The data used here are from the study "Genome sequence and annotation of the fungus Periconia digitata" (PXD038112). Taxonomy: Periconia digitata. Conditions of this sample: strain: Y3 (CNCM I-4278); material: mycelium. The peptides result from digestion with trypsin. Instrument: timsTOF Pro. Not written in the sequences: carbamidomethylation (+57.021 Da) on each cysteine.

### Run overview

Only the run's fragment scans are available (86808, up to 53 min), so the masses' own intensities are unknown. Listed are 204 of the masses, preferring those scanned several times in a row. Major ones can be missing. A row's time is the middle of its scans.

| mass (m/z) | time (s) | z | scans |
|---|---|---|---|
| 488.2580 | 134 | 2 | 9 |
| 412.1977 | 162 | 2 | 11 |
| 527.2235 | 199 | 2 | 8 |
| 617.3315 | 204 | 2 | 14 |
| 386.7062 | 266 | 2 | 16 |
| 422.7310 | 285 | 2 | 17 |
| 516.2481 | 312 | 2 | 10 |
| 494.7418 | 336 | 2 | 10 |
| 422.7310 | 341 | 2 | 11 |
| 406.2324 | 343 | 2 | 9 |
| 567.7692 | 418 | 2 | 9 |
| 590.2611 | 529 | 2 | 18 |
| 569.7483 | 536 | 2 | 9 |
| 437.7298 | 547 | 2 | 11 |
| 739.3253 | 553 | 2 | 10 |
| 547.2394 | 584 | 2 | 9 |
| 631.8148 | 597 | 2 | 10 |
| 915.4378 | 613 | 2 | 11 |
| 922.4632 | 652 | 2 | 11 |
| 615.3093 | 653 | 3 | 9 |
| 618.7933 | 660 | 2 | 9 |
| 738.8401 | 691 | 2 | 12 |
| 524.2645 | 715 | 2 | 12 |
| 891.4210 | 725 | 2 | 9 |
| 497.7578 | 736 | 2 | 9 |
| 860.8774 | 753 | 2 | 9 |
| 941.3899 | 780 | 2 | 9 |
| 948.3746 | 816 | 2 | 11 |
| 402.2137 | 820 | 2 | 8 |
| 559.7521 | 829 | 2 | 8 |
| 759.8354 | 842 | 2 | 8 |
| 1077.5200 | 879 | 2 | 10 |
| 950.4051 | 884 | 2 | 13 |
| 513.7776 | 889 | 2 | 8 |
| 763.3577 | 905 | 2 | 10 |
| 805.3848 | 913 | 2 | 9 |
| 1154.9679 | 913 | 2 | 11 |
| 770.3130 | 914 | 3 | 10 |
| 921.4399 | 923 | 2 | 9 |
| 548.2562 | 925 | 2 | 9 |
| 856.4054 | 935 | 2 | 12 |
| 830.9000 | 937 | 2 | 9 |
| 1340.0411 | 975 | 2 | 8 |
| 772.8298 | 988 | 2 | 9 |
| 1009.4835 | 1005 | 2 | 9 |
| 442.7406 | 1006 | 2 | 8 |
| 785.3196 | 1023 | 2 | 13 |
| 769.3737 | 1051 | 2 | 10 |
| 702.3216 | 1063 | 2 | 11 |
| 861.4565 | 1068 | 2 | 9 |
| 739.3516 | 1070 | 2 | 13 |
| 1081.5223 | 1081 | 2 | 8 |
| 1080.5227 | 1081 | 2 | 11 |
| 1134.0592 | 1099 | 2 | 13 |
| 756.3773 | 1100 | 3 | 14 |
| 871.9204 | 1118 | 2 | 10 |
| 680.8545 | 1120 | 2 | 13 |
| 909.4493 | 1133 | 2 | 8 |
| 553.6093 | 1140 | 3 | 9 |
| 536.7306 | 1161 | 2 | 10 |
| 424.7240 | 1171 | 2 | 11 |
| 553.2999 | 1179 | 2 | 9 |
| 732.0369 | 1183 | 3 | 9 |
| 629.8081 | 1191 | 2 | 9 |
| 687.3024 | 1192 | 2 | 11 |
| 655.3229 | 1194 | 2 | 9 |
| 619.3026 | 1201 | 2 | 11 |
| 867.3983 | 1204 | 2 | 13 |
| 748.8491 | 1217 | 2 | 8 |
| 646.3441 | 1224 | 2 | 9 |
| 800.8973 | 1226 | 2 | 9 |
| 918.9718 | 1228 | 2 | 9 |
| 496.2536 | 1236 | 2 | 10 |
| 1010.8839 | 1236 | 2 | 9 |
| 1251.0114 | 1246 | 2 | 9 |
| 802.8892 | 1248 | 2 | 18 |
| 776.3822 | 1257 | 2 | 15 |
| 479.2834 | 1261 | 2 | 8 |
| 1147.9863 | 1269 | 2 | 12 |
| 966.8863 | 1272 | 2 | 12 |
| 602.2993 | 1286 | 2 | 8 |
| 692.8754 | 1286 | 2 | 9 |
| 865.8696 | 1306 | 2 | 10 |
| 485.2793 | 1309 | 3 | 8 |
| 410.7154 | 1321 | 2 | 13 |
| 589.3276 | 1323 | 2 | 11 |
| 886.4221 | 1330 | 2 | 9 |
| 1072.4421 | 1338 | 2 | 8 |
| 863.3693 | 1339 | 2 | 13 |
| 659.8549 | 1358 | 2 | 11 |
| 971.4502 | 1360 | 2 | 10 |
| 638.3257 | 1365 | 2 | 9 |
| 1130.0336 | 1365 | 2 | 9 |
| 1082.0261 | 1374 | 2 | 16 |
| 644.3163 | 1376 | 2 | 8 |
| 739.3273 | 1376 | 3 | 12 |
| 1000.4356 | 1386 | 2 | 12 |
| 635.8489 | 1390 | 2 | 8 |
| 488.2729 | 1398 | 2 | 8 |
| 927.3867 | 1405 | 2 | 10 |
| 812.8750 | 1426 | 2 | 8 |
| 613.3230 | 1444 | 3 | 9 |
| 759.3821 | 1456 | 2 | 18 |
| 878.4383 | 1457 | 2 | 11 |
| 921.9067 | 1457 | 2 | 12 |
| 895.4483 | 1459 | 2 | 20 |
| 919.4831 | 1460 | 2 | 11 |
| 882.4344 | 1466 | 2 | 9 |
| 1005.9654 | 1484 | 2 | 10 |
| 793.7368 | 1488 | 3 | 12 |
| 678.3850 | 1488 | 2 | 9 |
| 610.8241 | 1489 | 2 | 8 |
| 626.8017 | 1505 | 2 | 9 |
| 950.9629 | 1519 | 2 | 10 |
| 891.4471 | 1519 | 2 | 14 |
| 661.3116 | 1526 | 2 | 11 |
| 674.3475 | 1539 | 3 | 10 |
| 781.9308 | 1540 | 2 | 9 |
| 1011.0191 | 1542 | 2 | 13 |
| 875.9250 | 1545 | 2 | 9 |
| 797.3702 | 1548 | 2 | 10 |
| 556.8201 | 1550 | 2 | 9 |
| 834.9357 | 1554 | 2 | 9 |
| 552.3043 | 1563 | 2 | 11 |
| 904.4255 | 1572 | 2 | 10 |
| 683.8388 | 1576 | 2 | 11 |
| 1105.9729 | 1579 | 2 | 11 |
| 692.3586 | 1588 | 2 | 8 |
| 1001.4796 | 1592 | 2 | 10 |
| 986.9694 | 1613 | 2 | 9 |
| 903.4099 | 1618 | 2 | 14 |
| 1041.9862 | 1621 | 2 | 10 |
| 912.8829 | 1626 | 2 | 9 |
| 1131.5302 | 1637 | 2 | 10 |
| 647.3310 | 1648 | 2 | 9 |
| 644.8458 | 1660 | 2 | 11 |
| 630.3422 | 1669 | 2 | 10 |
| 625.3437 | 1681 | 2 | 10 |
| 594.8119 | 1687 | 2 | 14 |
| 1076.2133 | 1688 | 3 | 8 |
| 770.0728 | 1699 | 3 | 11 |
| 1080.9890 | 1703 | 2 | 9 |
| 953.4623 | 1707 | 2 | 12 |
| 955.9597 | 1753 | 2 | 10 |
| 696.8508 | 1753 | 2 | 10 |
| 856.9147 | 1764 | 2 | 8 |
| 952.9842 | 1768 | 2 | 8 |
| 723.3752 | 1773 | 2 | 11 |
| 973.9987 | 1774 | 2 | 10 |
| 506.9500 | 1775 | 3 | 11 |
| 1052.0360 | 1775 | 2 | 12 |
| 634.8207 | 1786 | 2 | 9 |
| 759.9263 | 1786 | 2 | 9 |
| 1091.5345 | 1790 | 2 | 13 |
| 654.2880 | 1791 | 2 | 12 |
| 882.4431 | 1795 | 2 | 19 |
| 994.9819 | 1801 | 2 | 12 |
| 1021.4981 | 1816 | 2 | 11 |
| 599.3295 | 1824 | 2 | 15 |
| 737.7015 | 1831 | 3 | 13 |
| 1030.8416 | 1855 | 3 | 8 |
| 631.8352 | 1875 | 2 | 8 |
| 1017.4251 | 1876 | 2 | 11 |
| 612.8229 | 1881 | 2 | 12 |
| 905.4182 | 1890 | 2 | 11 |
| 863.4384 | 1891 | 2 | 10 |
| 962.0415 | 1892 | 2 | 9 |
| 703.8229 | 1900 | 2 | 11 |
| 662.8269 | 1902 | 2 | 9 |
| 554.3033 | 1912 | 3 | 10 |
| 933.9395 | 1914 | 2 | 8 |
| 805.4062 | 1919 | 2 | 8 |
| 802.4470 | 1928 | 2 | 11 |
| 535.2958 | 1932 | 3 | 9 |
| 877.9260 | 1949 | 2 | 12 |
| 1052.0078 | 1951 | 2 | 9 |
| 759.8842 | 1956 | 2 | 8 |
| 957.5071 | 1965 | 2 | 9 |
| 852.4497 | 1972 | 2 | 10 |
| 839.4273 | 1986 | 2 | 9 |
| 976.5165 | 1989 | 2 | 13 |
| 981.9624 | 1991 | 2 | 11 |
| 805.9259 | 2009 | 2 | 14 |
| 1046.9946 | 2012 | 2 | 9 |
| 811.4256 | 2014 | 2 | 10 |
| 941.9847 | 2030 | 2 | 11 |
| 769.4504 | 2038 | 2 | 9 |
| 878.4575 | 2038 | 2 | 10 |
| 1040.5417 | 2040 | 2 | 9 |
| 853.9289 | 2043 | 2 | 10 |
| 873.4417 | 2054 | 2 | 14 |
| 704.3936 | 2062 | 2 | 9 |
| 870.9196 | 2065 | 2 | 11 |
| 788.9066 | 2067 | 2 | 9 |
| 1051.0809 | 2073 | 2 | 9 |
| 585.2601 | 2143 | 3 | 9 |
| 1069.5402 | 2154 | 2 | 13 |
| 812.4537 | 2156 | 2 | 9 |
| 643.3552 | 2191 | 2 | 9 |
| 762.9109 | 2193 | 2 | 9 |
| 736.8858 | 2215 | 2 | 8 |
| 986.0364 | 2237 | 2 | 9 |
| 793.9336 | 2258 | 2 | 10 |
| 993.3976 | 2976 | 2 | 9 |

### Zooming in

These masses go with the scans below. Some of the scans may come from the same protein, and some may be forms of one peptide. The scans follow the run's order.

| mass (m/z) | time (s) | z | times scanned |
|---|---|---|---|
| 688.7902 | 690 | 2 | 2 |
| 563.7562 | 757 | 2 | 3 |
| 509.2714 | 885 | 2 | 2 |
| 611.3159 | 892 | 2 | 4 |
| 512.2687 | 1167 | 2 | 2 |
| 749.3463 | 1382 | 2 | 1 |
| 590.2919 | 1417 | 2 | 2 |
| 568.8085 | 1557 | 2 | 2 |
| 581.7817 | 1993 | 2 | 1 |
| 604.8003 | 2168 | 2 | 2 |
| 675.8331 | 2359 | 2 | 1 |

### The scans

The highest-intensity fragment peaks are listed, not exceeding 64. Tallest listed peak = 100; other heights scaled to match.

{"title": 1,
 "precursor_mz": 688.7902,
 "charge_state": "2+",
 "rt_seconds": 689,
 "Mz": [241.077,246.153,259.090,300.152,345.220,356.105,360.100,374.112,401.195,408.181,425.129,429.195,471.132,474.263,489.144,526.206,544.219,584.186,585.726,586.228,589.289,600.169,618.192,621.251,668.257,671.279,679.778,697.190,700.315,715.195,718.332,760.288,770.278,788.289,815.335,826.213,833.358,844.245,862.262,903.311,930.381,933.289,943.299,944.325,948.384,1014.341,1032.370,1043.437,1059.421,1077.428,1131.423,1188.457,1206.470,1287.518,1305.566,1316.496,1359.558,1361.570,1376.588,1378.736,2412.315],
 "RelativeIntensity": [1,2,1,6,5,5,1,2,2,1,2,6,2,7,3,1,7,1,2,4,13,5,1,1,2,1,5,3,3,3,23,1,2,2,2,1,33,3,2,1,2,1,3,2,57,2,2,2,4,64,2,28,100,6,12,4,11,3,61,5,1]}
Peptide candidates:
1. AVEEDDEDEVAR - high
Assignments: y2 = 246.153; y3 = 345.220; y4 = 474.263; y5 = 589.289; y6 = 718.332; y7 = 833.358; y8 = 948.384; y9 = 1077.428; y10 = 1206.470; b3 = 300.152; b4 = 429.195; b5 = 544.219; b7 = 788.289; b8 = 903.311; b9 = 1032.370; b10 = 1131.423; y6-H2O = 700.315; y7-H2O = 815.335; y7-H2O^2 = 408.181; y8-H2O = 930.381; y9-H2O = 1059.421; y10-H2O = 1188.457; y11-H2O = 1287.518; b5-H2O = 526.206; b7-H2O = 770.278; b9-H2O = 1014.341; precursor-H2O^2 = 679.778; internal EE = 259.090; internal EDD = 360.100; internal EEDD = 489.144

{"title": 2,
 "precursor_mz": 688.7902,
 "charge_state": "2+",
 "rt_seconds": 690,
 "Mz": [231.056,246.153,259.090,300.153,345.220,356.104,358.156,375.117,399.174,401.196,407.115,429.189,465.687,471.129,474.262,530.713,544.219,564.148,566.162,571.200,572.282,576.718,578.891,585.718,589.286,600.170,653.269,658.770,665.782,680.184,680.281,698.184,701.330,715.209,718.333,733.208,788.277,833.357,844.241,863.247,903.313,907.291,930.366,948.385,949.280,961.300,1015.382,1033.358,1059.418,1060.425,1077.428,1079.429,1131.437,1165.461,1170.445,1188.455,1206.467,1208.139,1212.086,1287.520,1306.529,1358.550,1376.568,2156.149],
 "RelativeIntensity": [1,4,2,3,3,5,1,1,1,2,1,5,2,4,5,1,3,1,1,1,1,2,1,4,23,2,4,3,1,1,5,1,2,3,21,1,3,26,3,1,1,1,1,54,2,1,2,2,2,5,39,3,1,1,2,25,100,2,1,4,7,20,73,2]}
The same precursor as scan 1 and at about the same time. Shared peaks include scan 1's y3, y4, y5, y6, y7, y8, y9 and y10.
Peptide candidates:
1. AVEEDDEDEVAR - high
Assignments: y2 = 246.153; y3 = 345.220; y4 = 474.262; y5 = 589.286; y6 = 718.333; y7 = 833.357; y8 = 948.385; y9 = 1077.428; y10 = 1206.467; y11^2 = 653.269; b3 = 300.153; b4 = 429.189; b5 = 544.219; b7 = 788.277; b8 = 903.313; b10 = 1131.437; y8-H2O = 930.366; y8-H2O^2 = 465.687; y9-H2O = 1059.418; y10-H2O = 1188.455; y11-H2O = 1287.520; precursor-NH3^2 = 680.281; precursor = 1376.568; internal EE = 259.090; internal VEE = 358.156

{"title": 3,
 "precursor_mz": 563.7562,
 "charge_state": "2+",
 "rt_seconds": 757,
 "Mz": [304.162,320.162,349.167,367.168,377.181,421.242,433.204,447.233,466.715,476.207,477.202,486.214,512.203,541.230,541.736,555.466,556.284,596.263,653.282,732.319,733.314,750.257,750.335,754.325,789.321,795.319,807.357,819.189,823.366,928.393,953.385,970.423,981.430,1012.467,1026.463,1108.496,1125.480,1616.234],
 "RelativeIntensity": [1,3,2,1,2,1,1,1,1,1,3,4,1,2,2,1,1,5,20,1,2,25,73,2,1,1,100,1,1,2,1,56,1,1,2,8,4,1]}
Peptide candidates:
1. GVYGPGYEER - high
Assignments: y2 = 304.162; y3 = 433.204; y4 = 596.263; y5 = 653.282; y6 = 750.335; y7 = 807.357; y8 = 970.423; b3 = 320.162; b4 = 377.181; b8 = 823.366; y6-H2O = 732.319; y6-NH3 = 733.314; y6-NH3^2 = 367.168; y8-NH3 = 953.385; y8-NH3^2 = 477.202

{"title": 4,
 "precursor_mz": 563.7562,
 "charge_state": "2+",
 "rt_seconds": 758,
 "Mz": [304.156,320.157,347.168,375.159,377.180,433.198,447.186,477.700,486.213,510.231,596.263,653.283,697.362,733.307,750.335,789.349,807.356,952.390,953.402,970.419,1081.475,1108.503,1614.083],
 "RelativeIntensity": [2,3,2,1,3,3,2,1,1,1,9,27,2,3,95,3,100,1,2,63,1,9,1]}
The same precursor as scan 3 and at about the same time. Shared peaks include that scan's b4, y2, y3, y4, y5, y6, y7 and y8.
Peptide candidates:
1. GVYGPGYEER - high
Assignments: y2 = 304.156; y3 = 433.198; y4 = 596.263; y5 = 653.283; y6 = 750.335; y7 = 807.356; y8 = 970.419; b3 = 320.157; b4 = 377.180; b9 = 952.390; y6-NH3 = 733.307; y7-H2O = 789.349; y8-NH3 = 953.402; internal PGYE = 447.186

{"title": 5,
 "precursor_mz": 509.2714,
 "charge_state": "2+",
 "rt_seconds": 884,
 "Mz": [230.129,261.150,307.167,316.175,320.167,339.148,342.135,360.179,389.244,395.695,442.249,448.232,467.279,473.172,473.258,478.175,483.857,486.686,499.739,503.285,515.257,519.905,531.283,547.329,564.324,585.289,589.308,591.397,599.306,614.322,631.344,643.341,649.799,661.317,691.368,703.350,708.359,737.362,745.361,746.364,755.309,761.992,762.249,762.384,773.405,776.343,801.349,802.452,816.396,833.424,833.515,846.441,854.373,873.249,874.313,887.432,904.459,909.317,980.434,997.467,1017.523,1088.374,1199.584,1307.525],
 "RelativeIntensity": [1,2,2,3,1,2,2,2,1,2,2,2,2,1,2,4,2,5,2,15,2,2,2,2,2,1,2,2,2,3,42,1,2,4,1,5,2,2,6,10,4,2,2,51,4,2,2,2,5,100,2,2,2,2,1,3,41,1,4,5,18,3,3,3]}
Peptide candidates:
1. IAAMQNTLR - high
Assignments: y3 = 389.244; y4 = 503.285; y5 = 631.344; y5^2 = 316.175; y6 = 762.384; y7 = 833.424; y8 = 904.459; b5 = 515.257; y5-NH3 = 614.322; y5-H2O^2 = 307.167; y6-NH3 = 745.361; y7-NH3 = 816.396; y8-NH3 = 887.432

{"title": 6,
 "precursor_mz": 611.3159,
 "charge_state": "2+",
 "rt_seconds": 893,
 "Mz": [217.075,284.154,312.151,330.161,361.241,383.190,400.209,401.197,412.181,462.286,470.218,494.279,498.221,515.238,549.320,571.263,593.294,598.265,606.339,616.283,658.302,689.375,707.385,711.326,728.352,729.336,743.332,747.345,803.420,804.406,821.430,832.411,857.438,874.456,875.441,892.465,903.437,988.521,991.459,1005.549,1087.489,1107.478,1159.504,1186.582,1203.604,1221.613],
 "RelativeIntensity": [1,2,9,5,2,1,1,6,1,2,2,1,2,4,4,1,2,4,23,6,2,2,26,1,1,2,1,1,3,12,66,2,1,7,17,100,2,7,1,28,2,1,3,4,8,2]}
Peptide candidates:
1. DTIANTGSTTLK - high
Assignments: y3 = 361.241; y4 = 462.286; y5 = 549.320; y6 = 606.339; y7 = 707.385; y8 = 821.430; y9 = 892.465; y10 = 1005.549; b3 = 330.161; b4 = 401.197; b5 = 515.238; b6 = 616.283; y7-H2O = 689.375; y8-H2O = 803.420; y8-NH3 = 804.406; y9-H2O = 874.456; y9-NH3 = 875.441; y10-NH3 = 988.521; y10-H2O^2 = 494.279; b3-H2O = 312.151; b4-H2O = 383.190; b5-NH3 = 498.221; b6-H2O = 598.265; precursor = 1221.613

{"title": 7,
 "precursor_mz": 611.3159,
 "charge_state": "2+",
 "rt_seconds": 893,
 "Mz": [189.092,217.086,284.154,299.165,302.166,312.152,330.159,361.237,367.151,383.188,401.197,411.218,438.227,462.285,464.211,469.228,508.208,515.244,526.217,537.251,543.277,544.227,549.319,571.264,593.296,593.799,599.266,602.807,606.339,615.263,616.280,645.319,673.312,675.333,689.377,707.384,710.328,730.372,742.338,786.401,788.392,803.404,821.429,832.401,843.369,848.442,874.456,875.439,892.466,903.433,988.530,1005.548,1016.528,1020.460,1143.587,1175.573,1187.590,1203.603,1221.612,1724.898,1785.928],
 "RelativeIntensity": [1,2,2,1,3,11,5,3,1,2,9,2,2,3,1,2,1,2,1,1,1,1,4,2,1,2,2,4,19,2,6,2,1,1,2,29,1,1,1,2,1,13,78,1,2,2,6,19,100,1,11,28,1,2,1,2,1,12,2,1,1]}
The same precursor as scan 6 and at about the same time. Recurring here: that scan's y3, y4, y5, y6, y7, y8, y9 and y10.
Peptide candidates:
1. DTIANTGSTTLK - high
Assignments: y3 = 361.237; y4 = 462.285; y5 = 549.319; y6 = 606.339; y7 = 707.384; y8 = 821.429; y8^2 = 411.218; y9 = 892.466; y10 = 1005.548; b3 = 330.159; b4 = 401.197; b5 = 515.244; b6 = 616.280; b7 = 673.312; y7-H2O = 689.377; y8-H2O = 803.404; y9-H2O = 874.456; y9-NH3 = 875.439; y9-NH3^2 = 438.227; y10-NH3 = 988.530; b3-H2O = 312.152; b4-H2O = 383.188; b6-NH3 = 599.266; b8-H2O = 742.338; b9-H2O = 843.369; a3 = 302.166; a7 = 645.319; precursor-NH3^2 = 602.807

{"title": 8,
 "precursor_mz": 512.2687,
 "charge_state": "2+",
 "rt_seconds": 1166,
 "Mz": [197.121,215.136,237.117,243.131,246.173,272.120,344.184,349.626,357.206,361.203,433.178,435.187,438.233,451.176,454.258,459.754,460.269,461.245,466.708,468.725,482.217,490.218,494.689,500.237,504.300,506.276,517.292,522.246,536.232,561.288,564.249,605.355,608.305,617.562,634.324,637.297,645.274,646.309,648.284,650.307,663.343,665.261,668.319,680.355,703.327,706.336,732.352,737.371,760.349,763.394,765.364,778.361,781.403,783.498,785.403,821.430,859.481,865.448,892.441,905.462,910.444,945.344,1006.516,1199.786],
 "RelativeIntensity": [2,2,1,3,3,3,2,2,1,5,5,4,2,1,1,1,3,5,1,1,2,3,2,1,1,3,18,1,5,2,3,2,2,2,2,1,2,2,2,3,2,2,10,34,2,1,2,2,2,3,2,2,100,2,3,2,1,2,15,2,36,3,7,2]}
Peptide candidates:
1. LETYGVDVK - high
Assignments: y3 = 361.203; y4 = 460.269; y5 = 517.292; y6 = 680.355; y7 = 781.403; y8 = 910.444; b2 = 243.131; b3 = 344.184; b6 = 663.343; b7 = 778.361; y7-H2O = 763.394; y8-H2O = 892.441; b7-H2O = 760.349; a2 = 215.136; internal GVD = 272.120; internal YGVD = 435.187; internal ETYG = 451.176

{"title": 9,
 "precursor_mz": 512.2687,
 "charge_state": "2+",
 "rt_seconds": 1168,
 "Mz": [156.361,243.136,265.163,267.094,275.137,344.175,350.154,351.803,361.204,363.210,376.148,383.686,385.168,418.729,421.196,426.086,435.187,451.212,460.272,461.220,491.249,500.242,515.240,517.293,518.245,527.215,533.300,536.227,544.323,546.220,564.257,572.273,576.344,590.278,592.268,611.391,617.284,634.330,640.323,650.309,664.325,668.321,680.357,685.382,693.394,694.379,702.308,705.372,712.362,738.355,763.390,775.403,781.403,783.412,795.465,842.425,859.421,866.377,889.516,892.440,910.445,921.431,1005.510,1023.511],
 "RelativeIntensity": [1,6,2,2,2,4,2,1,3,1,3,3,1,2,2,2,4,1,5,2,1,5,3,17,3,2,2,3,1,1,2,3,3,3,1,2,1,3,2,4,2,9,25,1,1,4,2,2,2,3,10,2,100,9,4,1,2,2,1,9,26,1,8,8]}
Same precursor as scan 8 and at about the same time. Recurring here: scan 8's b2, b3, y3, y4, y5, y6, y7 and y8.
Peptide candidates:
1. LETYGVDVK - high
Assignments: y3 = 361.204; y4 = 460.272; y5 = 517.293; y6 = 680.357; y7 = 781.403; y8 = 910.445; b2 = 243.136; b3 = 344.175; b5 = 564.257; y7-H2O = 763.390; y8-H2O = 892.440; b8-H2O = 859.421

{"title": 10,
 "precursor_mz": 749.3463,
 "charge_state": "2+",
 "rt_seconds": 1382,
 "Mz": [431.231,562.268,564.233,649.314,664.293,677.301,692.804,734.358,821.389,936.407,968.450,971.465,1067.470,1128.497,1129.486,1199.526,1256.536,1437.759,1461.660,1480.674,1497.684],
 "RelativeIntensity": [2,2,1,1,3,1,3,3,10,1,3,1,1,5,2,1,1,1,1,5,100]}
Peptide candidates:
1. LGAGACFSTAMAANR - high
Assignments: y4 = 431.231; y5 = 562.268; y7 = 734.358; y8 = 821.389; y9 = 968.450; y10 = 1128.497; y11 = 1199.526; y12 = 1256.536; y13^2 = 664.293; y14^2 = 692.804; b7 = 677.301; b10 = 936.407; b11 = 1067.470; precursor = 1497.684

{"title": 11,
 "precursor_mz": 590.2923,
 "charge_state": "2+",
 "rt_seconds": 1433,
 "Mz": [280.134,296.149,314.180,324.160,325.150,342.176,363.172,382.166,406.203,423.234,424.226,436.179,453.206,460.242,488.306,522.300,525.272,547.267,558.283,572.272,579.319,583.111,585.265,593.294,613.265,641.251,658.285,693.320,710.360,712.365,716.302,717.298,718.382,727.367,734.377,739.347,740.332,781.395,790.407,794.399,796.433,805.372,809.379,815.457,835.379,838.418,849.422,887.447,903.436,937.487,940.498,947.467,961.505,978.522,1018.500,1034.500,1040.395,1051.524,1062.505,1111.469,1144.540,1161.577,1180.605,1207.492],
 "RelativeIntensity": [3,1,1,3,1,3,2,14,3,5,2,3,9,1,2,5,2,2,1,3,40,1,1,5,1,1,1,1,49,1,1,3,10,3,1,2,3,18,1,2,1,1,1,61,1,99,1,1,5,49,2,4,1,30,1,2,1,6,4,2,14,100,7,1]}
Peptide candidates:
1. QNVGAMGVFTR - high
Assignments: y3 = 423.234; y4 = 522.300; y5 = 579.319; y6 = 710.360; y7 = 781.395; y8 = 838.418; y9 = 937.487; y10 = 1051.524; b3 = 342.176; b7 = 658.285; y3-NH3 = 406.203; y9-H2O^2 = 460.242; y10-NH3 = 1034.500; b3-H2O = 324.160; b3-NH3 = 325.150; b4-NH3 = 382.166; b5-NH3 = 453.206; b8-H2O = 739.347; b8-NH3 = 740.332; a3 = 314.180

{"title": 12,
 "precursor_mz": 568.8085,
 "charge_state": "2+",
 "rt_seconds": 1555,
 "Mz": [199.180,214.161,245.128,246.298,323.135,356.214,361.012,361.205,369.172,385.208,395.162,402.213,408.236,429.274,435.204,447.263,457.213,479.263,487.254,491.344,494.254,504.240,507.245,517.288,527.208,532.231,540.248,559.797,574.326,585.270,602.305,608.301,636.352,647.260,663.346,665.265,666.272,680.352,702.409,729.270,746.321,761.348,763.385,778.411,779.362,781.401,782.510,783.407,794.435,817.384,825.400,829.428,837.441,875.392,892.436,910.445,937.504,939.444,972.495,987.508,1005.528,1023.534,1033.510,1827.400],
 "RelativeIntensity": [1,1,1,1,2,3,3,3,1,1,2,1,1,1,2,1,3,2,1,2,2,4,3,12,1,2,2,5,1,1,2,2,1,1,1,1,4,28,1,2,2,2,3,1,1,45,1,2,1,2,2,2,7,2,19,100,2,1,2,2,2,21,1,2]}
Relative to scan 8, this peptide measures about 113.08 Da heavier. The peaks in common include scan 8's y3, y5, y6, y7 and y8. Shifted by that mass: scan 8's b2 to 356.214 (b3 here).
Peptide candidates:
1. LLETYGVDVK - high
Assignments: y3 = 361.205; y5 = 517.288; y6 = 680.352; y7 = 781.401; y8 = 910.445; y9 = 1023.534; b3 = 356.214; y7-H2O = 763.385; y8-H2O = 892.436; y9-H2O = 1005.528; b5-H2O = 602.305; b9-H2O = 972.495; a2 = 199.180; precursor-H2O^2 = 559.797

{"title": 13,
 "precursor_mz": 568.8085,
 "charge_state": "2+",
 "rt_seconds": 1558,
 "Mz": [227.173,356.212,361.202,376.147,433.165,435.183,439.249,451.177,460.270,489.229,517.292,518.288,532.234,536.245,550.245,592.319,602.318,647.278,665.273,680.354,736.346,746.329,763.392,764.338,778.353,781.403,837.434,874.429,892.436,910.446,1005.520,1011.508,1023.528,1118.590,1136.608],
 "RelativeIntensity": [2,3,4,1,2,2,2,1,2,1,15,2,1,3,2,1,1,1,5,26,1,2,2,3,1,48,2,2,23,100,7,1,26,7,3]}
Same precursor as scan 12 and at about the same time. Shared peaks include scan 12's b3, y3, y5, y6, y7, y8 and y9.
Peptide candidates:
1. LLETYGVDVK - high
Assignments: y3 = 361.202; y4 = 460.270; y5 = 517.292; y6 = 680.354; y7 = 781.403; y8 = 910.446; y9 = 1023.528; b2 = 227.173; b3 = 356.212; y7-H2O = 763.392; y8-H2O = 892.436; y9-H2O = 1005.520; b4-H2O = 439.249; b5-H2O = 602.318; precursor = 1136.608; internal YGVD = 435.183; internal ETYG = 451.177

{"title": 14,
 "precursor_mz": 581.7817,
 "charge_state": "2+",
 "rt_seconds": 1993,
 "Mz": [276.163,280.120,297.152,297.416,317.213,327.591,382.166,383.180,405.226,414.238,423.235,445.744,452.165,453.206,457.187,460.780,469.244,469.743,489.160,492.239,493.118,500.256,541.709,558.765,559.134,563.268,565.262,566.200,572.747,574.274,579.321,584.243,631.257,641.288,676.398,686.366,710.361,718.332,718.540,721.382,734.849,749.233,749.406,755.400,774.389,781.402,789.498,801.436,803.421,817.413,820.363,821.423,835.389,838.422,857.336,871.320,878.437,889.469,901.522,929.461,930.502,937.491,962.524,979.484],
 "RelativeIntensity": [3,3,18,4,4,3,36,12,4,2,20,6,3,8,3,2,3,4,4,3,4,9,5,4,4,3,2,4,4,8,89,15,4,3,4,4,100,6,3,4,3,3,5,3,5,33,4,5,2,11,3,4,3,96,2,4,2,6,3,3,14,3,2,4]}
Compared with scan 11, the neutral mass is about 17.02 Da lighter. Shared peaks include that scan's y3, y5, y6, y7, y8 and y9.
Peptide candidates:
1. (-17.03)-QNVGAMGVFTR - high
Assignments: y2 = 276.163; y3 = 423.235; y5 = 579.321; y6 = 710.361; y7 = 781.402; y8 = 838.422; y9 = 937.491; y9^2 = 469.244; b4 = 382.166; b5 = 453.206; b6 = 584.243; y3-H2O = 405.226; a3 = 297.152

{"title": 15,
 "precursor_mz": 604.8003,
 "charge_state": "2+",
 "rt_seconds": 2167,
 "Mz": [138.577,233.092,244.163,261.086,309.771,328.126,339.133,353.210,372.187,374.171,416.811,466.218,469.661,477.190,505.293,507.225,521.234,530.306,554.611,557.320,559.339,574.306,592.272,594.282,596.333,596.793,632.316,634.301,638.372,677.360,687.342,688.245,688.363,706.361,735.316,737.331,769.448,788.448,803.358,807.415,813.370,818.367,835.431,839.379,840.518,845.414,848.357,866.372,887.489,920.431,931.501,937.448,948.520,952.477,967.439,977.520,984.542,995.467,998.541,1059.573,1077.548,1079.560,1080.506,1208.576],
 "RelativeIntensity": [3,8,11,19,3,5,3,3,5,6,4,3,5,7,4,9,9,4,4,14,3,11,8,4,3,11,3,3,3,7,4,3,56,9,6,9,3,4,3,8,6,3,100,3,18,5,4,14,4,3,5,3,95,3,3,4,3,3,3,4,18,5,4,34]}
Peptide candidates:
1. MELFMDVVPK - high
Assignments: y2 = 244.163; y5 = 557.320; y6 = 688.363; y7 = 835.431; y8 = 948.520; y9 = 1077.548; b2 = 261.086; b3 = 374.171; b4 = 521.234; b7 = 866.372; y8-NH3 = 931.501; b7-H2O = 848.357; a2 = 233.092; internal LFMD = 507.225

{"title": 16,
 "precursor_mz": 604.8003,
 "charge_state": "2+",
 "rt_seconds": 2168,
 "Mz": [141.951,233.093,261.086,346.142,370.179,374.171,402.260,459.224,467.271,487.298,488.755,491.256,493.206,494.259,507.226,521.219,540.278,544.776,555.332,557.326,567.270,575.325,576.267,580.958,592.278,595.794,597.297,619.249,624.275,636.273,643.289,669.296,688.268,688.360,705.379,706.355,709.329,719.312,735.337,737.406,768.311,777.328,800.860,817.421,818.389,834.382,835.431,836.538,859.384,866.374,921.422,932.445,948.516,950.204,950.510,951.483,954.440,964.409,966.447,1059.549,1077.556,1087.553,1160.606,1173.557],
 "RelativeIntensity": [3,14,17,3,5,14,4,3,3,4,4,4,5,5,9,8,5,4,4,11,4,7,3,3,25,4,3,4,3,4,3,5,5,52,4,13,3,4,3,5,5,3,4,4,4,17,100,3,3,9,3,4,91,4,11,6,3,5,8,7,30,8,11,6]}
Same precursor as scan 15 and at about the same time. The peaks in common include scan 15's b2, b3, b7, y5, y6, y7, y8 and y9.
Peptide candidates:
1. MELFMDVVPK - high
Assignments: y5 = 557.326; y6 = 688.360; y7 = 835.431; y8 = 948.516; y9 = 1077.556; b2 = 261.086; b3 = 374.171; b7 = 866.374; y7-H2O = 817.421; y9-H2O = 1059.549; a2 = 233.093; precursor-H2O^2 = 595.794; internal MDV = 346.142; internal FMDV = 493.206; internal LFMD = 507.226

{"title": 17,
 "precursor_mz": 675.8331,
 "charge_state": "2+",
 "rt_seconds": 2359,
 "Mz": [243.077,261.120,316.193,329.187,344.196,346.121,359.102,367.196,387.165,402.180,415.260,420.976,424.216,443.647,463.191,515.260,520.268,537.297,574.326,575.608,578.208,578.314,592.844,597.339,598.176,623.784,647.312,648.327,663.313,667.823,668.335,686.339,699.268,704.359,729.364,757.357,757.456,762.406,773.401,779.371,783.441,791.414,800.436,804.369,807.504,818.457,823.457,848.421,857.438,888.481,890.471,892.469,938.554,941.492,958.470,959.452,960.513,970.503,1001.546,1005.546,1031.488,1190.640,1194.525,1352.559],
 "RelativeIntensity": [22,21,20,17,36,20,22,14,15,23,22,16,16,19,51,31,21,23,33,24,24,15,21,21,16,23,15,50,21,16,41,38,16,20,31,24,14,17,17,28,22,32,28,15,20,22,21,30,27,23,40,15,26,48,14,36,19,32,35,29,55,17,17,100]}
Peptide candidates:
1. TTLVGTMIAAMQN - very low
Assignments: y2 = 261.120; y4 = 463.191; y6 = 647.312; b3 = 316.193; b4 = 415.260; b7 = 704.359; b9 = 888.481; b7-H2O = 686.339; b10-H2O = 941.492

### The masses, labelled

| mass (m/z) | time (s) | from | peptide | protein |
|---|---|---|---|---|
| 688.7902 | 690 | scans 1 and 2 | AVEEDDEDEVAR | NADH dehydrogenase [ubiquinone] 1 alpha subcomplex subunit 11 (A0A9W4ULF5) |
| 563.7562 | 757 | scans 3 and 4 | GVYGPGYEER | NADH dehydrogenase [ubiquinone] 1 alpha subcomplex subunit 11 (A0A9W4ULF5) |
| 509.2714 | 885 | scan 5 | IAAMQNTLR | NADH dehydrogenase [ubiquinone] 1 alpha subcomplex subunit 11 (A0A9W4ULF5) |
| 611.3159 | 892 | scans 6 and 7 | DTIANTGSTTLK | NADH dehydrogenase [ubiquinone] 1 alpha subcomplex subunit 11 (A0A9W4ULF5) |
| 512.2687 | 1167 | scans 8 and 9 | LETYGVDVK | NADH dehydrogenase [ubiquinone] 1 alpha subcomplex subunit 11 (A0A9W4ULF5) |
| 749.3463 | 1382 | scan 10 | LGAGACFSTAMAANR | NADH dehydrogenase [ubiquinone] 1 alpha subcomplex subunit 11 (A0A9W4ULF5) |
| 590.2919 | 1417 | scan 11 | QNVGAMGVFTR | NADH dehydrogenase [ubiquinone] 1 alpha subcomplex subunit 11 (A0A9W4ULF5) |
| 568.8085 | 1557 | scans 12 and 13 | LLETYGVDVK | NADH dehydrogenase [ubiquinone] 1 alpha subcomplex subunit 11 (A0A9W4ULF5) |
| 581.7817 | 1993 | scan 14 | (-17.03)-QNVGAMGVFTR | NADH dehydrogenase [ubiquinone] 1 alpha subcomplex subunit 11 (A0A9W4ULF5) |
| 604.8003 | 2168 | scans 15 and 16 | MELFMDVVPK | Peptidyl-prolyl cis-trans isomerase (A0A9W4XHS0) |
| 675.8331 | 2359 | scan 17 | TTLVGTMIAAMQN (only a guess) | NADH dehydrogenase [ubiquinone] 1 alpha subcomplex subunit 11 (A0A9W4ULF5), if the peptide is right |

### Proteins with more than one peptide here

- Scans 1, 2, 3, 4, 5, 6, 7, 8, 9, 10, 11, 12, 13 and 14: 8 peptides of NADH dehydrogenase [ubiquinone] 1 alpha subcomplex subunit 11 (PDIGIT_LOCUS11948, A0A9W4ULF5). These scans cover residues 12-23, 31-39, 41-51, 107-121, 130-141, 165-174 and 179-188 of its 205 residues. Scan 17 may belong here too.